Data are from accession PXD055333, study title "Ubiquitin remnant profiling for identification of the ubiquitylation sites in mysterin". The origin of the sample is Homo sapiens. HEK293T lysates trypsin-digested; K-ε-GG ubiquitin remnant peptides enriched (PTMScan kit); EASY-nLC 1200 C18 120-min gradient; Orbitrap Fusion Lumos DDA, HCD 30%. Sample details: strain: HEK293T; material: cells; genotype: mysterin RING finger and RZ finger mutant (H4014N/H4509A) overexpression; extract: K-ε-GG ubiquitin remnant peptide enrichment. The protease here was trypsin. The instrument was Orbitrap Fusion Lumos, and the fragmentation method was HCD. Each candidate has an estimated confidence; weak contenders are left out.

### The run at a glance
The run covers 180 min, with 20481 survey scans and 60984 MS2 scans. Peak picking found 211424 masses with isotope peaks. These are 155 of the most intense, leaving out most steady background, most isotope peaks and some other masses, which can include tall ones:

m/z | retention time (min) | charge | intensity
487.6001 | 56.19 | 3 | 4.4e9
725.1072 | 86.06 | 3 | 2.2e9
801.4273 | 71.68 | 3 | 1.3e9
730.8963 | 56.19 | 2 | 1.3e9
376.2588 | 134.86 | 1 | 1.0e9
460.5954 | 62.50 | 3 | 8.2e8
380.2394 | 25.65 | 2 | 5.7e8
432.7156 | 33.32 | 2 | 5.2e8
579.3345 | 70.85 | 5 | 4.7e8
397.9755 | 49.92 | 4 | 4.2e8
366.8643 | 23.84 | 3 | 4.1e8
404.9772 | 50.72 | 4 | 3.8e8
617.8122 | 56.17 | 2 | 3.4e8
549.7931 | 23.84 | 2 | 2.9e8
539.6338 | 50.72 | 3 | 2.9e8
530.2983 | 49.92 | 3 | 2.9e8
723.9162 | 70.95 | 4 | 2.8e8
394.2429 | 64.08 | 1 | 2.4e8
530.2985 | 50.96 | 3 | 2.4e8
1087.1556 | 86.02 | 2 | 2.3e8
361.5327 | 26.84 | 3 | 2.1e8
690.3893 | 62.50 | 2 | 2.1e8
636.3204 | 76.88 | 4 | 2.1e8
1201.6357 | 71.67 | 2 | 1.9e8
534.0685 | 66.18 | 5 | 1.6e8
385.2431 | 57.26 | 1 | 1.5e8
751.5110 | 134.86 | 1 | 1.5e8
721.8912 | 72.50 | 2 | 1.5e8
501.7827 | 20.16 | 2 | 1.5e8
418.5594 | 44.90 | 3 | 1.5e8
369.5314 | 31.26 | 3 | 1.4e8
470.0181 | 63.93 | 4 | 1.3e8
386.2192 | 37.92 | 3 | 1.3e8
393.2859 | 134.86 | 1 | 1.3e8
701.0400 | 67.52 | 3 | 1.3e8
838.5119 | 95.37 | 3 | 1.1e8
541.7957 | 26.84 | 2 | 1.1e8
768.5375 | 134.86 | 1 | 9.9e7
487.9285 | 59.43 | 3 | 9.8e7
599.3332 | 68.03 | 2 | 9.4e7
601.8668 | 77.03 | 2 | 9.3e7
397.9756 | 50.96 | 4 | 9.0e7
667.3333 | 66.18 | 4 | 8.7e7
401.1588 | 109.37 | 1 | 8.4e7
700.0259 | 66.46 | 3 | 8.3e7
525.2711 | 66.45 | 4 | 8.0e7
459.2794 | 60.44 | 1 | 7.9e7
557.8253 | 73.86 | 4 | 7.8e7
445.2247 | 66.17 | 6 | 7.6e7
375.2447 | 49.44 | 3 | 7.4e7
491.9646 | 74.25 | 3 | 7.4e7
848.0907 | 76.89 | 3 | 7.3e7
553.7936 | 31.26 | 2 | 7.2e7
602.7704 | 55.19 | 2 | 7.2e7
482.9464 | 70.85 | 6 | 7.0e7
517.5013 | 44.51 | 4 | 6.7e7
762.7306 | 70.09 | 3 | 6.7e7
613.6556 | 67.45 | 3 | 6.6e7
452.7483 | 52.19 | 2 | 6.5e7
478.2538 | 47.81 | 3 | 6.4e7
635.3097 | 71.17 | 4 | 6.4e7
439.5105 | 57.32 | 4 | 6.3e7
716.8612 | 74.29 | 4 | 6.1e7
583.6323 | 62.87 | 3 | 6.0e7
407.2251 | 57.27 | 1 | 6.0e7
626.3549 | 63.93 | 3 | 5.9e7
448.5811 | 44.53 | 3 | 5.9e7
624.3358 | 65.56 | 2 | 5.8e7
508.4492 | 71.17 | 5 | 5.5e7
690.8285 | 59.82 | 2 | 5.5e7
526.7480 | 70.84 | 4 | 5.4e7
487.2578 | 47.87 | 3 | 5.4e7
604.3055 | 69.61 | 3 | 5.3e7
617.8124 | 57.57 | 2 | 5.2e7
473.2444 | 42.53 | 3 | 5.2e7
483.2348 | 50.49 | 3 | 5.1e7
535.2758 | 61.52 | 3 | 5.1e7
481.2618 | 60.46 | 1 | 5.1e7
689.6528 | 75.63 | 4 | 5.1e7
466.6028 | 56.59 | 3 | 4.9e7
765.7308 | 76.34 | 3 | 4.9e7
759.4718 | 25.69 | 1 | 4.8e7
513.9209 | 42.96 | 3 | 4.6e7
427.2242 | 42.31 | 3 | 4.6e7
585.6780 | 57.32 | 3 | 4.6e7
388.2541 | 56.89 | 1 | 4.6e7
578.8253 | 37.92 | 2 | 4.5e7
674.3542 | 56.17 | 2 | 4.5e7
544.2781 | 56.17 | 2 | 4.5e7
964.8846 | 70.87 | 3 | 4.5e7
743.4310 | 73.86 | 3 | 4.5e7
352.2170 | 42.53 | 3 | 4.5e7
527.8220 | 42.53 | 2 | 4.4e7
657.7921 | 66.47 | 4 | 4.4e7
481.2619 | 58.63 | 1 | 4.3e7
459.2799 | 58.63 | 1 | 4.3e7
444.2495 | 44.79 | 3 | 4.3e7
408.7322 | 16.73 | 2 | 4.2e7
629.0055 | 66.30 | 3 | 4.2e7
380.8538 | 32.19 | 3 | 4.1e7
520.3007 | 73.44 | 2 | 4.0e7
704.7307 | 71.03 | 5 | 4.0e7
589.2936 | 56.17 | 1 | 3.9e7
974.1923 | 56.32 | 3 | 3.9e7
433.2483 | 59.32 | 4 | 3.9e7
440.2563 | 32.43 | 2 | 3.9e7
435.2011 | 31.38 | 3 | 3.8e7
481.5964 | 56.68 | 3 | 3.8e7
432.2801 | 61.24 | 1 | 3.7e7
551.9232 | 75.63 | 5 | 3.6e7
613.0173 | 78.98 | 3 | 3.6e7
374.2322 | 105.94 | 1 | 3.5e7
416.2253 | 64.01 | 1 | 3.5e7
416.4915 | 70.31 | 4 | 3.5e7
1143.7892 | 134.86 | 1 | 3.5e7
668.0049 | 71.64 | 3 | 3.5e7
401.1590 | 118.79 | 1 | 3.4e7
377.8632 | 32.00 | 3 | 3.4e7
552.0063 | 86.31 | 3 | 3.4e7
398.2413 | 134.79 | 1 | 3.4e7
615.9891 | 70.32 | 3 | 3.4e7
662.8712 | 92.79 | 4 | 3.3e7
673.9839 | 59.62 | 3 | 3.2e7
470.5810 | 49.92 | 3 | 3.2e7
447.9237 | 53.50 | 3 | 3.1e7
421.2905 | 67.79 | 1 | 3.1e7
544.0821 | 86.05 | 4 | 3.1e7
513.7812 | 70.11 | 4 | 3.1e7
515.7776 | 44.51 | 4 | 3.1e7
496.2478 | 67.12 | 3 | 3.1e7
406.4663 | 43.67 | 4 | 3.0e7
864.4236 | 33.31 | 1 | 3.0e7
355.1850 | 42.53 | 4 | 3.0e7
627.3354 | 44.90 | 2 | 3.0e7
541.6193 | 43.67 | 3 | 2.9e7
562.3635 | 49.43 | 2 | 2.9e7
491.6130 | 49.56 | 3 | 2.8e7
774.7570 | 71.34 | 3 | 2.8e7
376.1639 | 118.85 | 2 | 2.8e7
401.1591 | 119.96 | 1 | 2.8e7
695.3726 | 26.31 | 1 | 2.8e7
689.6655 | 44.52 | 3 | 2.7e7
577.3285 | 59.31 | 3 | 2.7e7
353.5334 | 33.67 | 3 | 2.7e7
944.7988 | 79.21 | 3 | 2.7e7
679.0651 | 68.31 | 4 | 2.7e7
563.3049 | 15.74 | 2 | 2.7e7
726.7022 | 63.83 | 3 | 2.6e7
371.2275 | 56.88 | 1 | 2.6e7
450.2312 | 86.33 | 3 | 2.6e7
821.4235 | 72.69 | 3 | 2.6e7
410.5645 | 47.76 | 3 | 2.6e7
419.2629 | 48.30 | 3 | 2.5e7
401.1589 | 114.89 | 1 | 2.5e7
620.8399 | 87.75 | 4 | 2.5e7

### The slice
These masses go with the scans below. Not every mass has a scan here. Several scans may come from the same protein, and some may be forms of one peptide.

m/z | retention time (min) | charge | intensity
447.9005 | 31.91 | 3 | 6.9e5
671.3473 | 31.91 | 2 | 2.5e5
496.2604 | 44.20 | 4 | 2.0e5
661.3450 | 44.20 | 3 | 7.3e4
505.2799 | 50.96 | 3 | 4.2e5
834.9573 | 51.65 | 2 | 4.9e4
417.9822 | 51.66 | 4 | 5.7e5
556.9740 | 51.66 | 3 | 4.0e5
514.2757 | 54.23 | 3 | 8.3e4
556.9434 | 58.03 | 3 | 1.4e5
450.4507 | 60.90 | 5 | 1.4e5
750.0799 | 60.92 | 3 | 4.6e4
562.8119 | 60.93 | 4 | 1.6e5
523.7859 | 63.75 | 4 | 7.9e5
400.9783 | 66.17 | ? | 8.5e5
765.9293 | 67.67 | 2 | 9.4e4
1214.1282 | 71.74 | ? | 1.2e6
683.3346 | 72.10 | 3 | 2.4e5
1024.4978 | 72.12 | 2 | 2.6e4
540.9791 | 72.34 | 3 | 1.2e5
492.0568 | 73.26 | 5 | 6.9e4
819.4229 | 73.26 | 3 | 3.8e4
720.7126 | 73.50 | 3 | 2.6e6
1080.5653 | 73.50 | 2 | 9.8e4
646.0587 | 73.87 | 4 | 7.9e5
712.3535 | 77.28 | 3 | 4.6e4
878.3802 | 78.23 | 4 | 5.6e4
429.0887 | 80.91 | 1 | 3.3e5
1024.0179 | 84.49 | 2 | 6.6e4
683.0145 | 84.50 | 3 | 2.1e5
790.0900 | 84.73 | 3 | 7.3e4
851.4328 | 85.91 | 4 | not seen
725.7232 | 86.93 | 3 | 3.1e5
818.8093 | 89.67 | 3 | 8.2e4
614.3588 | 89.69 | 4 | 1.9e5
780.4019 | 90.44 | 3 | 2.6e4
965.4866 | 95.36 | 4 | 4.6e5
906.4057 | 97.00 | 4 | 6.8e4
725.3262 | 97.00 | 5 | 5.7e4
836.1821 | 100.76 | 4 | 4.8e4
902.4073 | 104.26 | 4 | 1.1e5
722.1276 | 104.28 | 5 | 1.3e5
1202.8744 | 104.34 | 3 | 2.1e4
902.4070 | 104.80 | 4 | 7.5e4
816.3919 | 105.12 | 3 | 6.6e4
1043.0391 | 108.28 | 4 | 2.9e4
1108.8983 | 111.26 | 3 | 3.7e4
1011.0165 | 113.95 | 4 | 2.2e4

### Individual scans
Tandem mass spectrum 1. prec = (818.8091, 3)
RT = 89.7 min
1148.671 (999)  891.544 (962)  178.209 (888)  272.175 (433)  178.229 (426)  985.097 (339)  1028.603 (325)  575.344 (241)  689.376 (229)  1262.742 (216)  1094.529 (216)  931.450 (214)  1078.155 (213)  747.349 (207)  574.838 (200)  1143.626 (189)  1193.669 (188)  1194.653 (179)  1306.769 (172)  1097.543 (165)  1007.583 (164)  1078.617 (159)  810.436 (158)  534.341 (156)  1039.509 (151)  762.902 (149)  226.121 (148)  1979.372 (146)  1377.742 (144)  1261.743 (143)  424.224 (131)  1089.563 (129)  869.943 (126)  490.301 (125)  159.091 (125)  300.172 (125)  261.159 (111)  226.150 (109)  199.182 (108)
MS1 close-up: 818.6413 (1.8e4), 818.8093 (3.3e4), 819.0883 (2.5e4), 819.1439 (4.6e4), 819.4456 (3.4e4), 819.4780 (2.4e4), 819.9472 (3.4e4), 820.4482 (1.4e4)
Leading candidate: WLGEPIK[GG]AAILPTSIFLTNKK 90%
Identified fragments:
m/z 159.091: imm(W)
m/z 272.175: a2
m/z 300.172: b2
m/z 490.301: y4
m/z 574.838: y10++
m/z 575.344: y10++ M+1
m/z 985.097: y17++
m/z 1148.671: y10
m/z 1193.669: b10
m/z 1261.743: y11
m/z 1262.742: y11 M+1

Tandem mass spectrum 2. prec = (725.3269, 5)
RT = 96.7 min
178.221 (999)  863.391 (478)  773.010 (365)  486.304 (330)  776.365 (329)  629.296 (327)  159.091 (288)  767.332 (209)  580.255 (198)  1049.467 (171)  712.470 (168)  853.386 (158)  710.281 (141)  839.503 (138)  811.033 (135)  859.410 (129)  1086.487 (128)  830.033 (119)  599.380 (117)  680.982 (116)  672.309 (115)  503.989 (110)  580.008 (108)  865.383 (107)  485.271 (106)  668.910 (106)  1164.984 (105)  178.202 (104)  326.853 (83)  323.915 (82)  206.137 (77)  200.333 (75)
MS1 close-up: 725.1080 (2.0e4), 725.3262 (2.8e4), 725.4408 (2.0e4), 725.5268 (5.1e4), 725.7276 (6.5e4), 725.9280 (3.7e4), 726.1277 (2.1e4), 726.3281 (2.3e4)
Leading candidate: HNDLDDVGKDVYHHTFFEM[Oxidation]LGSWSFGDYFK 90%
Identified fragments:
m/z 159.091: imm(W)
m/z 629.296: y5
m/z 680.982: b17+++
m/z 710.281: b6
m/z 773.010: b19+++
m/z 776.365: y6
m/z 863.391: y7
m/z 865.383: y14++
m/z 1049.467: y8

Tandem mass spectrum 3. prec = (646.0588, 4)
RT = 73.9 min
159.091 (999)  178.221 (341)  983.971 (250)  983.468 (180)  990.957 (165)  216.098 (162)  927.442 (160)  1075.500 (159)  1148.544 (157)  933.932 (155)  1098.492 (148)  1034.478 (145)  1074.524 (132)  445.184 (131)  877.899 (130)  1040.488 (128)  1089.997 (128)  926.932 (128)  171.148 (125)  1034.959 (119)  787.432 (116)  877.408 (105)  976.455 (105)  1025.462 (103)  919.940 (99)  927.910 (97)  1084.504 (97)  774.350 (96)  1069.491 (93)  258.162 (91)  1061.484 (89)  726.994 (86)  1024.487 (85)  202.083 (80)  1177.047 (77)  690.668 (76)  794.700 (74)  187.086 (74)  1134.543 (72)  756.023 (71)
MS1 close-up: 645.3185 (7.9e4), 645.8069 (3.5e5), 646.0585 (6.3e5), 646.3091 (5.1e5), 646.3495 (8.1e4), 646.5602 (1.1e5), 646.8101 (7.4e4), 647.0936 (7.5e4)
Leading candidate: no reliable match

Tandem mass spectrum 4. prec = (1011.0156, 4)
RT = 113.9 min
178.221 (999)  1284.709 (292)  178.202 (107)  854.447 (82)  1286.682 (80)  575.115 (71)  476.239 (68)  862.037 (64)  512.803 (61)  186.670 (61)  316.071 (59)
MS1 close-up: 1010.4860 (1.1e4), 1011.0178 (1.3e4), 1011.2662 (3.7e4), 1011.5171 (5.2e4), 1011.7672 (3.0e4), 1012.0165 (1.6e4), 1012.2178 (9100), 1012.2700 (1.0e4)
Leading candidate: IQSLGDSK[GG]TIPGDTAWLLYDTYGFPVDLTGLIAEEK 60%; else something unlisted 40%
Identified fragments:
m/z 476.239: y4
m/z 1284.709: y12

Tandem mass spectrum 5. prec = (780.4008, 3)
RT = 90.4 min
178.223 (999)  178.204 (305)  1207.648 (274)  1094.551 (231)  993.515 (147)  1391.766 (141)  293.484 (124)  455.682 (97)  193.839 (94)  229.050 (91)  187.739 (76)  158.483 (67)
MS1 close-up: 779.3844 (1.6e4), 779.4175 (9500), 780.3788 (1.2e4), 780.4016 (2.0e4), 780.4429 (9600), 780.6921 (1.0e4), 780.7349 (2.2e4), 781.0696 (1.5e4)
Leading candidate: IAFTDADDVAILTYVK[GG]ENAR 60%; else something unlisted 40%
Identified fragments:
m/z 993.515: y7
m/z 1094.551: y8
m/z 1207.648: y9
m/z 1391.766: y11

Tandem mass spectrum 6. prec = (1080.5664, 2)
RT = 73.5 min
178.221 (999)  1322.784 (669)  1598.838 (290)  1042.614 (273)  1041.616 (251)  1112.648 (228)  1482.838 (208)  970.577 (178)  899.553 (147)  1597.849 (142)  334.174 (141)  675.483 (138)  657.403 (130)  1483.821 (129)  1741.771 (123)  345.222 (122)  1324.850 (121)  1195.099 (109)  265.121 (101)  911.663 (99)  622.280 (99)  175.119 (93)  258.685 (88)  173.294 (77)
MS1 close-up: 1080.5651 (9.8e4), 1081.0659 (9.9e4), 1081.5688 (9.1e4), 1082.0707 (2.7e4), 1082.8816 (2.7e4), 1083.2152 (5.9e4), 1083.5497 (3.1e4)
Leading candidate: AVYTQDC[Carbamidomethyl]PLAAAK[GG]AIQGLR 99%
Identified fragments:
m/z 175.119: y1
m/z 334.174: b3
m/z 345.222: y3
m/z 657.403: y6
m/z 899.553: y7
m/z 970.577: y8
m/z 1041.616: y9
m/z 1042.614: y9 M+1
m/z 1112.648: y10
m/z 1322.784: y12
m/z 1482.838: y13
m/z 1597.849: y14

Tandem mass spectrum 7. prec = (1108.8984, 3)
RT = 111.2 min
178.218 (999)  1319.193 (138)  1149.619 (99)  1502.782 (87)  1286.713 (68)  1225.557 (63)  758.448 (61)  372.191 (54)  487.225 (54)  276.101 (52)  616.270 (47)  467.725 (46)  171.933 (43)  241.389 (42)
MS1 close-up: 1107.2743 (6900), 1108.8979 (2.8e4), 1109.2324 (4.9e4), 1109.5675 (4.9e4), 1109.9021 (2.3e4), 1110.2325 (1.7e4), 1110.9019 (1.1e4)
Leading candidate: [Gln->pyro-Glu]-QFIDSNPNQPLVILEMESGASAK[GG]ALNEALK 60%; else something unlisted 40%
Identified fragments:
m/z 372.191: b3
m/z 487.225: b4
m/z 758.448: y7
m/z 1149.619: y21++
m/z 1286.713: y12
m/z 1319.193: y24++
m/z 1502.782: y14

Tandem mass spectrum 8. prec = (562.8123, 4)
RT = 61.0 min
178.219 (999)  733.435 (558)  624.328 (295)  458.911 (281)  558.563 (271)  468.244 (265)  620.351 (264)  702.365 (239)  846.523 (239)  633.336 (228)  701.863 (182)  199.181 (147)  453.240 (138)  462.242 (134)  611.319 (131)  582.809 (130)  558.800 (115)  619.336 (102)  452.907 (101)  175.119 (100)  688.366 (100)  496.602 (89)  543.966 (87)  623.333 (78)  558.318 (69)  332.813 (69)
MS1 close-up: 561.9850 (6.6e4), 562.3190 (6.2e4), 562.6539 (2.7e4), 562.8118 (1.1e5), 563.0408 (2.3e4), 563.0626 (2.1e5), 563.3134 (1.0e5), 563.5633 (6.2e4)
Leading candidate: RRPIMSNHTATHILNFALR 90%
Identified fragments:
m/z 175.119: y1
m/z 468.244: b12+++
m/z 558.318: precursor-H2O++++
m/z 558.563: precursor-NH3++++
m/z 582.809: b10++
m/z 620.351: y5
m/z 624.328: b11-H2O++
m/z 633.336: b11++
m/z 701.863: b12++
m/z 702.365: b12++ M+1
m/z 733.435: y6
m/z 846.523: y7

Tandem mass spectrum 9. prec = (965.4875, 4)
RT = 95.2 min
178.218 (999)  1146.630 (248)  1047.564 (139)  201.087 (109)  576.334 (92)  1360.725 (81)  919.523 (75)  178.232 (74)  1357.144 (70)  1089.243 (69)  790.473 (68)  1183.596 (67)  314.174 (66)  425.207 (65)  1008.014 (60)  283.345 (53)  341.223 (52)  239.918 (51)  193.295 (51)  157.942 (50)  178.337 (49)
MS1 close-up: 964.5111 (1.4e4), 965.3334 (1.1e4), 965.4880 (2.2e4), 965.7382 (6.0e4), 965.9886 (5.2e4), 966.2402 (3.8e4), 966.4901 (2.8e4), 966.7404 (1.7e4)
Leading candidate: EAIESAIGGNAYQHSK[GG]VNQWTTNVVEQTLSQLTK 60%; else something unlisted 40%
Identified fragments:
m/z 201.087: b2
m/z 314.174: b3
m/z 425.207: b4-H2O
m/z 576.334: y5
m/z 790.473: y7
m/z 1047.564: y9
m/z 1146.630: y10
m/z 1357.144: b24++

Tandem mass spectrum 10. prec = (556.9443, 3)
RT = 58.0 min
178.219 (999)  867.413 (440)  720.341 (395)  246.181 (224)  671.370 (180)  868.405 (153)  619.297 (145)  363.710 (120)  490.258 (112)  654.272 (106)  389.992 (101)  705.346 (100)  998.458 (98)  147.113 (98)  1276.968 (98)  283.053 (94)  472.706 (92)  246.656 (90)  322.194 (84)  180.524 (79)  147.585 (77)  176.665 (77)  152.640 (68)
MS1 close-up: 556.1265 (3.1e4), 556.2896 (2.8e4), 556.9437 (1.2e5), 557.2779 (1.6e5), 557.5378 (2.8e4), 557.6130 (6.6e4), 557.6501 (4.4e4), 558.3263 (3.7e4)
Leading candidate: LSK[GG]EVMFTEEDVK 99%
Identified fragments:
m/z 147.113: y1
m/z 246.181: y2
m/z 490.258: y4
m/z 619.297: y5
m/z 671.370: b5
m/z 720.341: y6
m/z 867.413: y7
m/z 998.458: y8

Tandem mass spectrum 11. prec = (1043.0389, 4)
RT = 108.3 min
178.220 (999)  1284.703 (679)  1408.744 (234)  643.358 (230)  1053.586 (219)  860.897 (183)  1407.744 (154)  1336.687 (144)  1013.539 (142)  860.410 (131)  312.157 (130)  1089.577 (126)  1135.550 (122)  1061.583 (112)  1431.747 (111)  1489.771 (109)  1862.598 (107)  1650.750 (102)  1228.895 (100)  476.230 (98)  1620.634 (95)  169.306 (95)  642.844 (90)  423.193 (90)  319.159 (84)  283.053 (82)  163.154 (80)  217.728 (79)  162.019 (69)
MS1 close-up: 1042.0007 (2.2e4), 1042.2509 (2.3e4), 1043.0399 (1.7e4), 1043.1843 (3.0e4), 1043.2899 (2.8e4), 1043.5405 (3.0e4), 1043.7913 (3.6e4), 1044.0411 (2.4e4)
Leading candidate: K[GG]IQSLGDSKTIPGDTAWLLYDTYGFPVDLTGLIAEEK 40%; else KIQSLGDSK[GG]TIPGDTAWLLYDTYGFPVDLTGLIAEEK 15%; else something unlisted 45%
Identified fragments (best match):
m/z 476.230: y4
m/z 642.844: y12++
m/z 643.358: b11++
m/z 1013.539: b18++
m/z 1053.586: b9-H2O
m/z 1061.583: b19-NH3++
m/z 1284.703: y12
m/z 1431.747: y13

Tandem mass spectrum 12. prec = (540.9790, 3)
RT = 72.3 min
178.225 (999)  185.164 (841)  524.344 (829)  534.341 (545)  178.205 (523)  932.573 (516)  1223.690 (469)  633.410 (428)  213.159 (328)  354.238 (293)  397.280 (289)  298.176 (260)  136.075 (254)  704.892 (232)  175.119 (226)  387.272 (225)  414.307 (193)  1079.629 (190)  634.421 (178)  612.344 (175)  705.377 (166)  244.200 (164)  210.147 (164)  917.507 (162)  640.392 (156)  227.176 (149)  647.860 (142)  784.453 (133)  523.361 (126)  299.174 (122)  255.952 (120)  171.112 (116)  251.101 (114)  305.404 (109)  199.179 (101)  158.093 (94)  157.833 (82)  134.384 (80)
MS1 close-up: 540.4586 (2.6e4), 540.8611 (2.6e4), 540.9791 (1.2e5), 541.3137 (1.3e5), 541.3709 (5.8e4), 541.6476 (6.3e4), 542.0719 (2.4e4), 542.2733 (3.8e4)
Leading candidate: VLGQGSFGK[GG]VFLVR 99%
Identified fragments:
m/z 158.093: y1-NH3
m/z 171.112: int. LG
m/z 175.119: y1
m/z 185.164: a2
m/z 213.159: b2
m/z 299.174: int. LGQ
m/z 387.272: y3
m/z 534.341: y4
m/z 612.344: y10++
m/z 633.410: y5
m/z 704.892: y12++
m/z 932.573: y7
m/z 1079.629: y8
m/z 1223.690: y10

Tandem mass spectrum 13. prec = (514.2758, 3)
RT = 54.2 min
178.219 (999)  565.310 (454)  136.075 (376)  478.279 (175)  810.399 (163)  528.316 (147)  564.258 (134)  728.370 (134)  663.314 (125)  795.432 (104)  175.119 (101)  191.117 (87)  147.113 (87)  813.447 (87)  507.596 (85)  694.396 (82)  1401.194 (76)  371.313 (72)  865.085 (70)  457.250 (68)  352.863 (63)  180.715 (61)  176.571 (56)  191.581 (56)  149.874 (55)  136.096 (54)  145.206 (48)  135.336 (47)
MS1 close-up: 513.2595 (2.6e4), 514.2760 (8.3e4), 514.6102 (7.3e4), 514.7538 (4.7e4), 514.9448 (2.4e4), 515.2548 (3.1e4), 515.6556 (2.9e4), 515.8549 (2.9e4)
Leading candidate: LK[GG]ATPSTYSGVFR 90%
Identified fragments:
m/z 136.075: imm(Y)
m/z 175.119: y1
m/z 478.279: y4
m/z 528.316: b4
m/z 565.310: y5
m/z 694.396: b6-H2O
m/z 728.370: y6
m/z 795.432: b7-H2O
m/z 813.447: b7

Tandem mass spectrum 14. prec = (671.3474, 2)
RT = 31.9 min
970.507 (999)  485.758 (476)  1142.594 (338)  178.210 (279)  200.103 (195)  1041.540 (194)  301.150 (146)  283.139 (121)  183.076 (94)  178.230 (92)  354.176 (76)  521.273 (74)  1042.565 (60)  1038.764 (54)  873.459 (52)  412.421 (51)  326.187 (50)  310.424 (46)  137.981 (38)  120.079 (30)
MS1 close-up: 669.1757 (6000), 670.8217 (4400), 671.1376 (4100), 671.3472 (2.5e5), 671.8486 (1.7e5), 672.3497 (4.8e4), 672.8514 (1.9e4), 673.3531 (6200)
Leading candidate: AQTAPNK[GG]DVQR 90%
Identified fragments:
m/z 183.076: b2-NH3
m/z 200.103: b2
m/z 283.139: b3-H2O
m/z 301.150: b3
m/z 354.176: b4-H2O
m/z 485.758: y7++
m/z 521.273: y8++
m/z 873.459: y6
m/z 970.507: y7
m/z 1041.540: y8
m/z 1142.594: y9

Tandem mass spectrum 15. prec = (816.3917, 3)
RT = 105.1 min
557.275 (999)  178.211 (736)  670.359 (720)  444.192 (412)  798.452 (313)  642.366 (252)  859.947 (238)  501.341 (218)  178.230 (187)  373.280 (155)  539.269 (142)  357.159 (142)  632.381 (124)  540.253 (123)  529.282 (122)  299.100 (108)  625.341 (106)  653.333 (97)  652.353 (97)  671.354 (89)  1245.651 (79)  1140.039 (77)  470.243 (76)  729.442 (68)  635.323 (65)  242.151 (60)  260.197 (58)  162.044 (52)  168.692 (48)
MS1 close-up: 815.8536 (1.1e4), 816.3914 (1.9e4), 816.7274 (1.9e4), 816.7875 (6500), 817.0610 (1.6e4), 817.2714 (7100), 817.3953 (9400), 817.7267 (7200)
Leading candidate: none found

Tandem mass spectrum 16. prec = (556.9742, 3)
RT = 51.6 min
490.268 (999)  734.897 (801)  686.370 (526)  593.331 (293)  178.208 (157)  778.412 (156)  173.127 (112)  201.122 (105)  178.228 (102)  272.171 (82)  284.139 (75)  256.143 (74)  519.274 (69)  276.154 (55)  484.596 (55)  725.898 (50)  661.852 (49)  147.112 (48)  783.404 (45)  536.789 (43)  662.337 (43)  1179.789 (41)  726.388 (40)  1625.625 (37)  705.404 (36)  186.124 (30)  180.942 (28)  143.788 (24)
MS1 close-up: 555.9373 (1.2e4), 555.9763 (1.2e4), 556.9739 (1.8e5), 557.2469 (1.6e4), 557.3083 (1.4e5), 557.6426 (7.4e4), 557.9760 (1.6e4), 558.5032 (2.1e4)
Leading candidate: LSPWIRPDSK[GG]VEK 95%
Identified fragments:
m/z 147.112: y1
m/z 173.127: a2
m/z 201.122: b2
m/z 256.143: int. PW-CO
m/z 276.154: y2
m/z 284.139: int. PW
m/z 490.268: y11+++
m/z 519.274: y12+++
m/z 536.789: y8++
m/z 593.331: y9++
m/z 686.370: y10++
m/z 725.898: y11-H2O++
m/z 726.388: y11-NH3++
m/z 734.897: y11++
m/z 778.412: y12++

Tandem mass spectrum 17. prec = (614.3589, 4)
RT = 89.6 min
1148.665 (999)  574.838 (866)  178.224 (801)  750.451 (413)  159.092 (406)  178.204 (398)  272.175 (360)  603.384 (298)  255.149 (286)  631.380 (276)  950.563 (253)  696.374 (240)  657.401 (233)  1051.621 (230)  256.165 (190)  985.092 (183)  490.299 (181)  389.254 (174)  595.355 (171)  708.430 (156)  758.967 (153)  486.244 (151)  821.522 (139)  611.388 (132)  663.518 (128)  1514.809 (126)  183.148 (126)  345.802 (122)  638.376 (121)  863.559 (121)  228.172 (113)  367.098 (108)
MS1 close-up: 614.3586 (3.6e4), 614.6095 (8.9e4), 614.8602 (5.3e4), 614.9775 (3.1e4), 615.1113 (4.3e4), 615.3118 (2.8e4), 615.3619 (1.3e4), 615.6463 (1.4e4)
Same neutral mass as scan 1, at another charge and at about the same time. The peaks in common include that scan's y4, y10, y10++ and y17++.
Leading candidate: WLGEPIK[GG]AAILPTSIFLTNKK 99%
Identified fragments:
m/z 159.092: imm(W)
m/z 256.165: int. AAI
m/z 272.175: a2
m/z 389.254: y3
m/z 486.244: b4
m/z 490.299: y4
m/z 574.838: y10++
m/z 595.355: int. PIK[GG]AA
m/z 603.384: y5
m/z 631.380: y11++
m/z 696.374: b6
m/z 750.451: y6
m/z 758.967: y14++
m/z 950.563: y8
m/z 985.092: y17++
m/z 1051.621: y9
m/z 1148.665: y10

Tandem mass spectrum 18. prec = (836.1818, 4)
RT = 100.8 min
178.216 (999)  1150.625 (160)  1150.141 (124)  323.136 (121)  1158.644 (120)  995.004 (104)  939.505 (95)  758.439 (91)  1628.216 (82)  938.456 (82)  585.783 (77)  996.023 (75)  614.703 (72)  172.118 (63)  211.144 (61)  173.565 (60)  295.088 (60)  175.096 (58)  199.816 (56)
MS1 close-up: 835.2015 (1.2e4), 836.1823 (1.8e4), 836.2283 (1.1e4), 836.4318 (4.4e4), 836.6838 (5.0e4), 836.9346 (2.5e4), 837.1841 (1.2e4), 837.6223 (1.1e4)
Leading candidate: QFIDSNPNQPLVILEMESGASAK[GG]ALNEALK 60%; else something unlisted 40%
Identified fragments:
m/z 758.439: y7
m/z 995.004: y18++
m/z 1158.644: y10

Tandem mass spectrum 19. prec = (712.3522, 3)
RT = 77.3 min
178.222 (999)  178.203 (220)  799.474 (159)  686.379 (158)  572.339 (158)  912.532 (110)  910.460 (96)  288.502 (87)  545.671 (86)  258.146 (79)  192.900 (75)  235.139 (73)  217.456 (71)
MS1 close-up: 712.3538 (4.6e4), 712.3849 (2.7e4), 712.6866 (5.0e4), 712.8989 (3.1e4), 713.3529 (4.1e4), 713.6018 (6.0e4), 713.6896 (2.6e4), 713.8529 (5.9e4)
Leading candidate: DSLDQFDC[Carbamidomethyl]K[GG]LLNPSLQK 90%
Identified fragments:
m/z 258.146: y2-NH3
m/z 572.339: y5
m/z 686.379: y6
m/z 799.474: y7
m/z 910.460: y14++

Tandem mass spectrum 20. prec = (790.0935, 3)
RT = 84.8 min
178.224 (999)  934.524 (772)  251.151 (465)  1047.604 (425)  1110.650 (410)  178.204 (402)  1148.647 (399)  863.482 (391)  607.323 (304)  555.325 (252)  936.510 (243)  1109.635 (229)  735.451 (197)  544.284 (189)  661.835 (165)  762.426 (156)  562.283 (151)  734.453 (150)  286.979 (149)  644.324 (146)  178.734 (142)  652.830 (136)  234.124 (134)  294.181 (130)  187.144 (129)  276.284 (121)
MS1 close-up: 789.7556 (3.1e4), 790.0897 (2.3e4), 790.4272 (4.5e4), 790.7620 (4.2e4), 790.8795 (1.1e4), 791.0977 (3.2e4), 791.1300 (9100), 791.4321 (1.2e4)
Leading candidate: unassigned

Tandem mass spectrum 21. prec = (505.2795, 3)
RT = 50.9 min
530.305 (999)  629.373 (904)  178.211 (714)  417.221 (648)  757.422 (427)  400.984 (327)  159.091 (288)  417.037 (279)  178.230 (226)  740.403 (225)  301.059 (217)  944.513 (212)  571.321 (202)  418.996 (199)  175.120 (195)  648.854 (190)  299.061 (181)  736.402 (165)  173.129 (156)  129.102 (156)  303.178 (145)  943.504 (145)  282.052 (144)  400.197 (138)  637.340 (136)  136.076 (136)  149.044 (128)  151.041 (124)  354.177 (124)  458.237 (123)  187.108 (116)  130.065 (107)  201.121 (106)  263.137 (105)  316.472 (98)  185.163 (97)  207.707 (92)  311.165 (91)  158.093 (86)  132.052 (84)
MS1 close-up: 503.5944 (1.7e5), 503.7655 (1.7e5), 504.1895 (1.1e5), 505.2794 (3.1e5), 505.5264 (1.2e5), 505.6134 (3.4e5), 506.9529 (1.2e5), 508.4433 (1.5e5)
Leading candidate: LSQK[GG]WQVINQR 99%
Identified fragments:
m/z 158.093: y1-NH3
m/z 159.091: imm(W)
m/z 173.129: a2
m/z 175.120: y1
m/z 201.121: b2
m/z 303.178: y2
m/z 400.197: y3-NH3
m/z 417.221: y3
m/z 458.237: int. SQK[GG]
m/z 530.305: y4
m/z 571.321: b4
m/z 629.373: y5
m/z 740.403: y6-NH3
m/z 943.504: y7

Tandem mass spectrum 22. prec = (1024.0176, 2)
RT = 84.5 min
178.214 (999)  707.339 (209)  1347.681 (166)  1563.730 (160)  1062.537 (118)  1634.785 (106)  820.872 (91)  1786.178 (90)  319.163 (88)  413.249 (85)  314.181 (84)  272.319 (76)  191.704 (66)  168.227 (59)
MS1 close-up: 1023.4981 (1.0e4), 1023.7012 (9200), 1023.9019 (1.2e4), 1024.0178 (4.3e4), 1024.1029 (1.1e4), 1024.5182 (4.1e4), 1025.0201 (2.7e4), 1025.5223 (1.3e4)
Leading candidate: GLK[GG]ASEWVQQVSGLMDGK 90%
Identified fragments:
m/z 319.163: y3
m/z 413.249: b3
m/z 707.339: y7
m/z 1062.537: y10
m/z 1347.681: y12
m/z 1563.730: y14
m/z 1634.785: y15

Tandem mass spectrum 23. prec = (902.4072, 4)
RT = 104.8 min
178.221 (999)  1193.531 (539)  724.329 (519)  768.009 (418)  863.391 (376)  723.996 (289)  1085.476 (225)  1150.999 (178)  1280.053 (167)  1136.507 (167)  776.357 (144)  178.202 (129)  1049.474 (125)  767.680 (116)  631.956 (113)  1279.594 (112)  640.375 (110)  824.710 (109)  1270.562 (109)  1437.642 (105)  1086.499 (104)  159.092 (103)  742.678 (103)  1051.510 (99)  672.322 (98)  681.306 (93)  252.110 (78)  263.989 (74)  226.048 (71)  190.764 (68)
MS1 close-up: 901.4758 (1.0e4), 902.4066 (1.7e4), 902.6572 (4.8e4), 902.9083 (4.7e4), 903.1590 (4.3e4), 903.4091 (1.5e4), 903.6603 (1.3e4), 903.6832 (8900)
Against scan 2, the neutral mass is about 16.00 Da lighter. Shared peaks include that scan's y6, y7 and y8. Moved by the same mass, divided by the ion's charge: scan 2's b19+++ to 767.680.
Leading candidate: HNDLDDVGKDVYHHTFFEMLGSWSFGDYFK 90%
Identified fragments:
m/z 159.092: imm(W)
m/z 252.110: b2
m/z 631.956: b16+++
m/z 723.996: b18+++
m/z 724.329: b18+++ M+1
m/z 767.680: b19+++
m/z 776.357: y6
m/z 863.391: y7
m/z 1049.474: y8
m/z 1085.476: b18++
m/z 1136.507: y9
m/z 1150.999: b19++
m/z 1193.531: y10
m/z 1270.562: b22-H2O++
m/z 1279.594: b22++
m/z 1437.642: y12

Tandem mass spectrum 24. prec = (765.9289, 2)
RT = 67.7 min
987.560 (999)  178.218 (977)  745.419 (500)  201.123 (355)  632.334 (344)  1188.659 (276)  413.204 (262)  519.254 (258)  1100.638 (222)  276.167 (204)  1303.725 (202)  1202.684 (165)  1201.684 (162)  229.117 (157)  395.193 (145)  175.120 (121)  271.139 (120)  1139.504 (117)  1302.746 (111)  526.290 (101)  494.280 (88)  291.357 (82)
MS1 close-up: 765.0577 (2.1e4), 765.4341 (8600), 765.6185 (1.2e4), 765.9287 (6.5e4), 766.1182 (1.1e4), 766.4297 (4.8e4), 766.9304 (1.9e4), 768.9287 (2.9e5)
Leading candidate: DITTIK[GG]LLNETR 99%
Identified fragments:
m/z 175.120: y1
m/z 201.123: a2
m/z 229.117: b2
m/z 276.167: y2
m/z 413.204: b4-H2O
m/z 494.280: y7++
m/z 519.254: y4
m/z 526.290: b5-H2O
m/z 632.334: y5
m/z 745.419: y6
m/z 987.560: y7
m/z 1100.638: y8
m/z 1201.684: y9
m/z 1202.684: y9 M+1
m/z 1302.746: y10

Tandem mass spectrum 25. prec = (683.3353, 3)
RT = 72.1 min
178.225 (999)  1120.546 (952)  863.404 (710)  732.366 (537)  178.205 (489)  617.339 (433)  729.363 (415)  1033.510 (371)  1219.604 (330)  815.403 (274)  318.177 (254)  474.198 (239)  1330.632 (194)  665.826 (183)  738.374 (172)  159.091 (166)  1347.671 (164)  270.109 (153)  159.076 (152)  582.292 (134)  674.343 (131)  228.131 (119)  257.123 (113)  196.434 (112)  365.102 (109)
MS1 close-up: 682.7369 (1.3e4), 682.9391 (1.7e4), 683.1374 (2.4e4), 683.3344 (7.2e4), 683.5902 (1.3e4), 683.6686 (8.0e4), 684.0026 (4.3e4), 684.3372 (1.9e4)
Leading candidate: ASEWVQQVSGLMDGK[GG]GGGK 98%
Identified fragments:
m/z 159.076: b2
m/z 159.091: imm(W)
m/z 257.123: int. QQ
m/z 270.109: b3-H2O
m/z 318.177: y4
m/z 474.198: b4
m/z 617.339: y6
m/z 665.826: y13-NH3++
m/z 674.343: y13++
m/z 729.363: y14-H2O++
m/z 732.366: y7
m/z 738.374: y14++
m/z 863.404: y8
m/z 1033.510: y10
m/z 1120.546: y11
m/z 1219.604: y12
m/z 1330.632: y13-NH3
m/z 1347.671: y13

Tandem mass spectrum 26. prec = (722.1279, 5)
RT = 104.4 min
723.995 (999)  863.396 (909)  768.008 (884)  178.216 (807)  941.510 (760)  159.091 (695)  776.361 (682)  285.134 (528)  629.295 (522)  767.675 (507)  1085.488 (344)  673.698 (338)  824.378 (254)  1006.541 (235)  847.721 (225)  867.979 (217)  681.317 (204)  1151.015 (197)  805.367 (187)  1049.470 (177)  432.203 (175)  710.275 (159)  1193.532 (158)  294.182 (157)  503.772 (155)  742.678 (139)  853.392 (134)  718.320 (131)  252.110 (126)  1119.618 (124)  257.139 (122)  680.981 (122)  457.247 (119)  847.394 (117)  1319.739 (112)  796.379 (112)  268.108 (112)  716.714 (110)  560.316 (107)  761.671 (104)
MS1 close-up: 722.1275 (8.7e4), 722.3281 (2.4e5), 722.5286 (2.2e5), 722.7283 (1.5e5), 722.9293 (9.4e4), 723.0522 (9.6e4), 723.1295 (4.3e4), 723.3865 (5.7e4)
Same neutral mass as scan 23, at another charge and at about the same time. Shared peaks include that scan's b18++, b18+++, b19++, b19+++, y6, y7, y8 and y10.
Leading candidate: HNDLDDVGKDVYHHTFFEMLGSWSFGDYFK 90%
Identified fragments:
m/z 159.091: imm(W)
m/z 252.110: b2
m/z 294.182: y2
m/z 432.203: y7++
m/z 457.247: y3
m/z 629.295: y5
m/z 680.981: b17+++
m/z 681.317: b17+++ M+1
m/z 710.275: b6
m/z 723.995: b18+++
m/z 767.675: b19+++
m/z 768.008: b19+++ M+1
m/z 776.361: y6
m/z 805.367: b20+++
m/z 824.378: b21+++
m/z 853.392: b22+++
m/z 863.396: y7
m/z 1049.470: y8
m/z 1085.488: b18++
m/z 1151.015: b19++
m/z 1193.532: y10

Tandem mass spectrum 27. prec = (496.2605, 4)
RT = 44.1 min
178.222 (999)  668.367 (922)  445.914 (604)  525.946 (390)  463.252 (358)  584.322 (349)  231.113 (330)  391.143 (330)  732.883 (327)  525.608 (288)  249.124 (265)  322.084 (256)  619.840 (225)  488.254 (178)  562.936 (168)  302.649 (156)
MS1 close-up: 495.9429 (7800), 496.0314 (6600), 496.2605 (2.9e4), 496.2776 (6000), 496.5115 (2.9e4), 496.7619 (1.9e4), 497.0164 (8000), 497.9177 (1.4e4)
Leading candidate: EFIQEPAK[GG]NRPGPQTR 90%
Identified fragments:
m/z 249.124: a2
m/z 445.914: y11+++
m/z 463.252: y8++
m/z 584.322: y9++
m/z 619.840: y10++
m/z 668.367: y11++
m/z 732.883: y12++

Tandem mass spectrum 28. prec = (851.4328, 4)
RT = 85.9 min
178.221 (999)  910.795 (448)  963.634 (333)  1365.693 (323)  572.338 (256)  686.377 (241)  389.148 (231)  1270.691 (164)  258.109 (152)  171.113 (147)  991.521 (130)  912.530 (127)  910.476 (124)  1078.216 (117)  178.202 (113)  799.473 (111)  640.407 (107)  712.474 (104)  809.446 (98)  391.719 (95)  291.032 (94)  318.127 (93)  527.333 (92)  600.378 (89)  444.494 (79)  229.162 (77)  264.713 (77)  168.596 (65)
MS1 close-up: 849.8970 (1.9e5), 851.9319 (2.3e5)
Leading candidate: AVMEQIPEIQKDSLDQFDC[Carbamidomethyl]K[GG]LLNPSLQK picked at isotope +1 35%; else AVMEQIPEIQK[GG]DSLDQFDC[Carbamidomethyl]KLLNPSLQK picked at isotope +1 20%; else something unlisted 45%
Identified fragments (best match):
m/z 171.113: b2
m/z 389.148: int. MEQ
m/z 391.719: y7-NH3++
m/z 572.338: y5
m/z 686.377: y6
m/z 799.473: y7
m/z 910.795: y22+++
m/z 1365.693: y22++

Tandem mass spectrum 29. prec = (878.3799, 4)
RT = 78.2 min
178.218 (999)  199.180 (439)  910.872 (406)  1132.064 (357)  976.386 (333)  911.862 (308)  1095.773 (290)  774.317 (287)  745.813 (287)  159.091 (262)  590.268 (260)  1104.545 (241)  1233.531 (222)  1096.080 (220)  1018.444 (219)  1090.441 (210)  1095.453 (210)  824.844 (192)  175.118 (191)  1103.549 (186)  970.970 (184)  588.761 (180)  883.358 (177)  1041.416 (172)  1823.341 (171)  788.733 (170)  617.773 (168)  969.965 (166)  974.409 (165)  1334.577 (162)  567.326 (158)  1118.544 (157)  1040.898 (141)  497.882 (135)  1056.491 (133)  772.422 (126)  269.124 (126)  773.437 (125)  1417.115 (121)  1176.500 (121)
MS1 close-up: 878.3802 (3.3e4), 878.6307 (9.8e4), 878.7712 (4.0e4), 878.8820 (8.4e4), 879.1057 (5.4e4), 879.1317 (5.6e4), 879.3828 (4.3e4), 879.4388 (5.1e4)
Leading candidate: ILPGNMK[GG]DNFWEMGDTGPC[Carbamidomethyl]GPC[Carbamidomethyl]SEIHYDR 90%
Identified fragments:
m/z 159.091: imm(W)
m/z 175.118: y1
m/z 199.180: a2
m/z 269.124: int. PGN
m/z 588.761: y9++
m/z 590.268: y4
m/z 745.813: y12++
m/z 774.317: y13++
m/z 824.844: y14++
m/z 910.872: y16++
m/z 976.386: y17++
m/z 1040.898: y18++
m/z 1095.453: y27+++
m/z 1176.500: y9
m/z 1233.531: y10

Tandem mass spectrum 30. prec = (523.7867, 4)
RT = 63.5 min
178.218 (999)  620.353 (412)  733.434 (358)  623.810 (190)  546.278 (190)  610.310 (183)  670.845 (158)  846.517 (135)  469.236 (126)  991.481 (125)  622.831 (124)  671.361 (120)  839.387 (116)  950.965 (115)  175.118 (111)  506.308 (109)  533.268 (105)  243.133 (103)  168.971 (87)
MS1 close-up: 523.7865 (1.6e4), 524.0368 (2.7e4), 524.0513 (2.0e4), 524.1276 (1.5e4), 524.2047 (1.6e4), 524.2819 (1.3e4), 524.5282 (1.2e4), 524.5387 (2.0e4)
Relative to scan 8, this peptide measures about 156.10 Da lighter. Recurring here: that scan's y1, y5, y6 and y7. Shifted by that mass, divided by the ion's charge: scan 8's b12++ to 623.810 (b11++ here).
Leading candidate: RPIMSNHTATHILNFALR 90%
Identified fragments:
m/z 175.118: y1
m/z 469.236: b8++
m/z 506.308: y4
m/z 546.278: b10-H2O++
m/z 620.353: y5
m/z 623.810: b11++
m/z 733.434: y6
m/z 846.517: y7
m/z 991.481: b9-NH3

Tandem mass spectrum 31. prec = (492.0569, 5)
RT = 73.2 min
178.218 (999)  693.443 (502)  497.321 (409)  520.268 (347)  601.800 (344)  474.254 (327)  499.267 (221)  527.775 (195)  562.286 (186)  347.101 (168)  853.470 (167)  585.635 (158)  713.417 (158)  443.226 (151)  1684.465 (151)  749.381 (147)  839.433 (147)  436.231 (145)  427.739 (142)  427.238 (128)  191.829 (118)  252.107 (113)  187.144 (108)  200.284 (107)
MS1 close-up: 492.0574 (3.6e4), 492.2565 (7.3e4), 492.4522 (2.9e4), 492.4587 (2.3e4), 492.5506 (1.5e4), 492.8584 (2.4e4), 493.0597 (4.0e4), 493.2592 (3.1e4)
Leading candidate: THTFHFLLGSIYGEC[Carbamidomethyl]PVPKPR 90%
Identified fragments:
m/z 347.101: int. GEC[Carbamidomethyl]
m/z 427.238: y7++
m/z 497.321: y4
m/z 499.267: b8++
m/z 520.268: y9++
m/z 527.775: b9++
m/z 562.286: b10-H2O++
m/z 601.800: y10++
m/z 693.443: y6
m/z 853.470: y7

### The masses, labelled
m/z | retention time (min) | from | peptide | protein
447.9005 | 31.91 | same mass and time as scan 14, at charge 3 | AQTAPNK[GG]DVQR | AARS1
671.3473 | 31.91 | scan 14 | AQTAPNK[GG]DVQR | AARS1
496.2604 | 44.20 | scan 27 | EFIQEPAK[GG]NRPGPQTR | PRMT5
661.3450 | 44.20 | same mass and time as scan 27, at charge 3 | EFIQEPAK[GG]NRPGPQTR | PRMT5
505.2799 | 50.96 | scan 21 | LSQK[GG]WQVINQR | XPO5
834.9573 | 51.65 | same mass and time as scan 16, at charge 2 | LSPWIRPDSK[GG]VEK | PRMT5
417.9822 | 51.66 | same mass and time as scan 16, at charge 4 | LSPWIRPDSK[GG]VEK | PRMT5
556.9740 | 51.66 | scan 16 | LSPWIRPDSK[GG]VEK | PRMT5
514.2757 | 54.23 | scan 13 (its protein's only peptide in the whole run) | LK[GG]ATPSTYSGVFR | PRRC2A (rests on one peptide)
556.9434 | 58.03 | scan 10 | LSK[GG]EVMFTEEDVK | RPS6KA1 (or a close relative)
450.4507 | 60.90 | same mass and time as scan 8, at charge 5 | RRPIMSNHTATHILNFALR | AARS1
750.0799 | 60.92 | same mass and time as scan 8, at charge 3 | RRPIMSNHTATHILNFALR | AARS1
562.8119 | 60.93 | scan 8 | RRPIMSNHTATHILNFALR | AARS1
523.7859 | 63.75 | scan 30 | RPIMSNHTATHILNFALR | AARS1
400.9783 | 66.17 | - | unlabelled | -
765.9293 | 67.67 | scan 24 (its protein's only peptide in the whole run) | DITTIK[GG]LLNETR | PEX3 (rests on one peptide)
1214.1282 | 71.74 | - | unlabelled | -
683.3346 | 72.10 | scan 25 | ASEWVQQVSGLMDGK[GG]GGGK | AARS1
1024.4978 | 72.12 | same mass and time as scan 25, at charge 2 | ASEWVQQVSGLMDGK[GG]GGGK | AARS1
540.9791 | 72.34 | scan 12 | VLGQGSFGK[GG]VFLVR | RPS6KA1 (or a close relative)
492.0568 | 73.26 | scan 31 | THTFHFLLGSIYGEC[Carbamidomethyl]PVPKPR | NSMCE4A
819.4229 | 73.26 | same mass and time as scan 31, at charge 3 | THTFHFLLGSIYGEC[Carbamidomethyl]PVPKPR | NSMCE4A
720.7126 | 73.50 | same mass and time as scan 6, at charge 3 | AVYTQDC[Carbamidomethyl]PLAAAK[GG]AIQGLR | AARS1
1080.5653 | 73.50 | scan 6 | AVYTQDC[Carbamidomethyl]PLAAAK[GG]AIQGLR | AARS1
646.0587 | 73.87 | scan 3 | unlabelled | -
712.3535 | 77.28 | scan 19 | DSLDQFDC[Carbamidomethyl]K[GG]LLNPSLQK | XPO5
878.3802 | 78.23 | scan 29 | ILPGNMK[GG]DNFWEMGDTGPC[Carbamidomethyl]GPC[Carbamidomethyl]SEIHYDR | AARS1
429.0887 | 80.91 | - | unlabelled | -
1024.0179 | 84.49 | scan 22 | GLK[GG]ASEWVQQVSGLMDGK | AARS1
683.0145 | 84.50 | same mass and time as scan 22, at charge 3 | GLK[GG]ASEWVQQVSGLMDGK | AARS1
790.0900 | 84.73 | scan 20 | unlabelled | -
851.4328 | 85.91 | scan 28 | AVMEQIPEIQKDSLDQFDC[Carbamidomethyl]K[GG]LLNPSLQK picked at isotope +1 (only a guess) | XPO5, if the peptide is right
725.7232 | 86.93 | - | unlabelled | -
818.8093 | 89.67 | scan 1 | WLGEPIK[GG]AAILPTSIFLTNKK | PRMT5
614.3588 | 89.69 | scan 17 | WLGEPIK[GG]AAILPTSIFLTNKK | PRMT5
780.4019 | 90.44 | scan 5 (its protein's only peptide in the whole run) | IAFTDADDVAILTYVK[GG]ENAR (uncertain) | TERF2IP, if the peptide is right (rests on one peptide)
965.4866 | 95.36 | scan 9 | EAIESAIGGNAYQHSK[GG]VNQWTTNVVEQTLSQLTK (uncertain) | DYNLT1, if the peptide is right
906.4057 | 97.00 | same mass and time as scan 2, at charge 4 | HNDLDDVGKDVYHHTFFEM[Oxidation]LGSWSFGDYFK | AARS1
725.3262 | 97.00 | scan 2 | HNDLDDVGKDVYHHTFFEM[Oxidation]LGSWSFGDYFK | AARS1
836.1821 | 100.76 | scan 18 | QFIDSNPNQPLVILEMESGASAK[GG]ALNEALK (uncertain) | AARS1, if the peptide is right
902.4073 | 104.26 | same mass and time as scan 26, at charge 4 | HNDLDDVGKDVYHHTFFEMLGSWSFGDYFK | AARS1
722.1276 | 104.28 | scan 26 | HNDLDDVGKDVYHHTFFEMLGSWSFGDYFK | AARS1
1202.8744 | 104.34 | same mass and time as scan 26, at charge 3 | HNDLDDVGKDVYHHTFFEMLGSWSFGDYFK | AARS1
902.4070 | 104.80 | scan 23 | HNDLDDVGKDVYHHTFFEMLGSWSFGDYFK | AARS1
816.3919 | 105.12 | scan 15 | unlabelled | -
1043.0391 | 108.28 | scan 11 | K[GG]IQSLGDSKTIPGDTAWLLYDTYGFPVDLTGLIAEEK (only a guess) | AARS1, if the peptide is right
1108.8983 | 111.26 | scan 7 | [Gln->pyro-Glu]-QFIDSNPNQPLVILEMESGASAK[GG]ALNEALK (uncertain) | AARS1, if the peptide is right
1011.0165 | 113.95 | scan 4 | IQSLGDSK[GG]TIPGDTAWLLYDTYGFPVDLTGLIAEEK (uncertain) | AARS1, if the peptide is right

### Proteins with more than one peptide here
- Scans 1, 16, 17 and 27: 3 peptides of Protein arginine N-methyltransferase 5 (PRMT5, O14744). These scans cover residues 53-68, 86-98 and 221-241 of its 637 residues.
- Scans 2, 6, 8, 14, 22, 23, 25, 26, 29 and 30: 8 peptides of Alanine--tRNA ligase, cytoplasmic (AARS1, P49588). These scans cover residues 82-111, 166-194, 598-616, 665-683, 783-793 and 913-934 of its 968 residues. Scans 4, 7, 11 and 18 may belong here too.
- Scans 10 and 12: 2 peptides of Ribosomal protein S6 kinase alpha-1 (RPS6KA1, Q15418). These scans cover residues 67-80 and 153-165 of its 735 residues. Each could also come from a close relative.
- Scans 19 and 21: 2 peptides of Exportin-5 (XPO5, Q9HAV4). These scans cover residues 927-937 and 1124-1140 of its 1204 residues. Scan 28 may belong here too.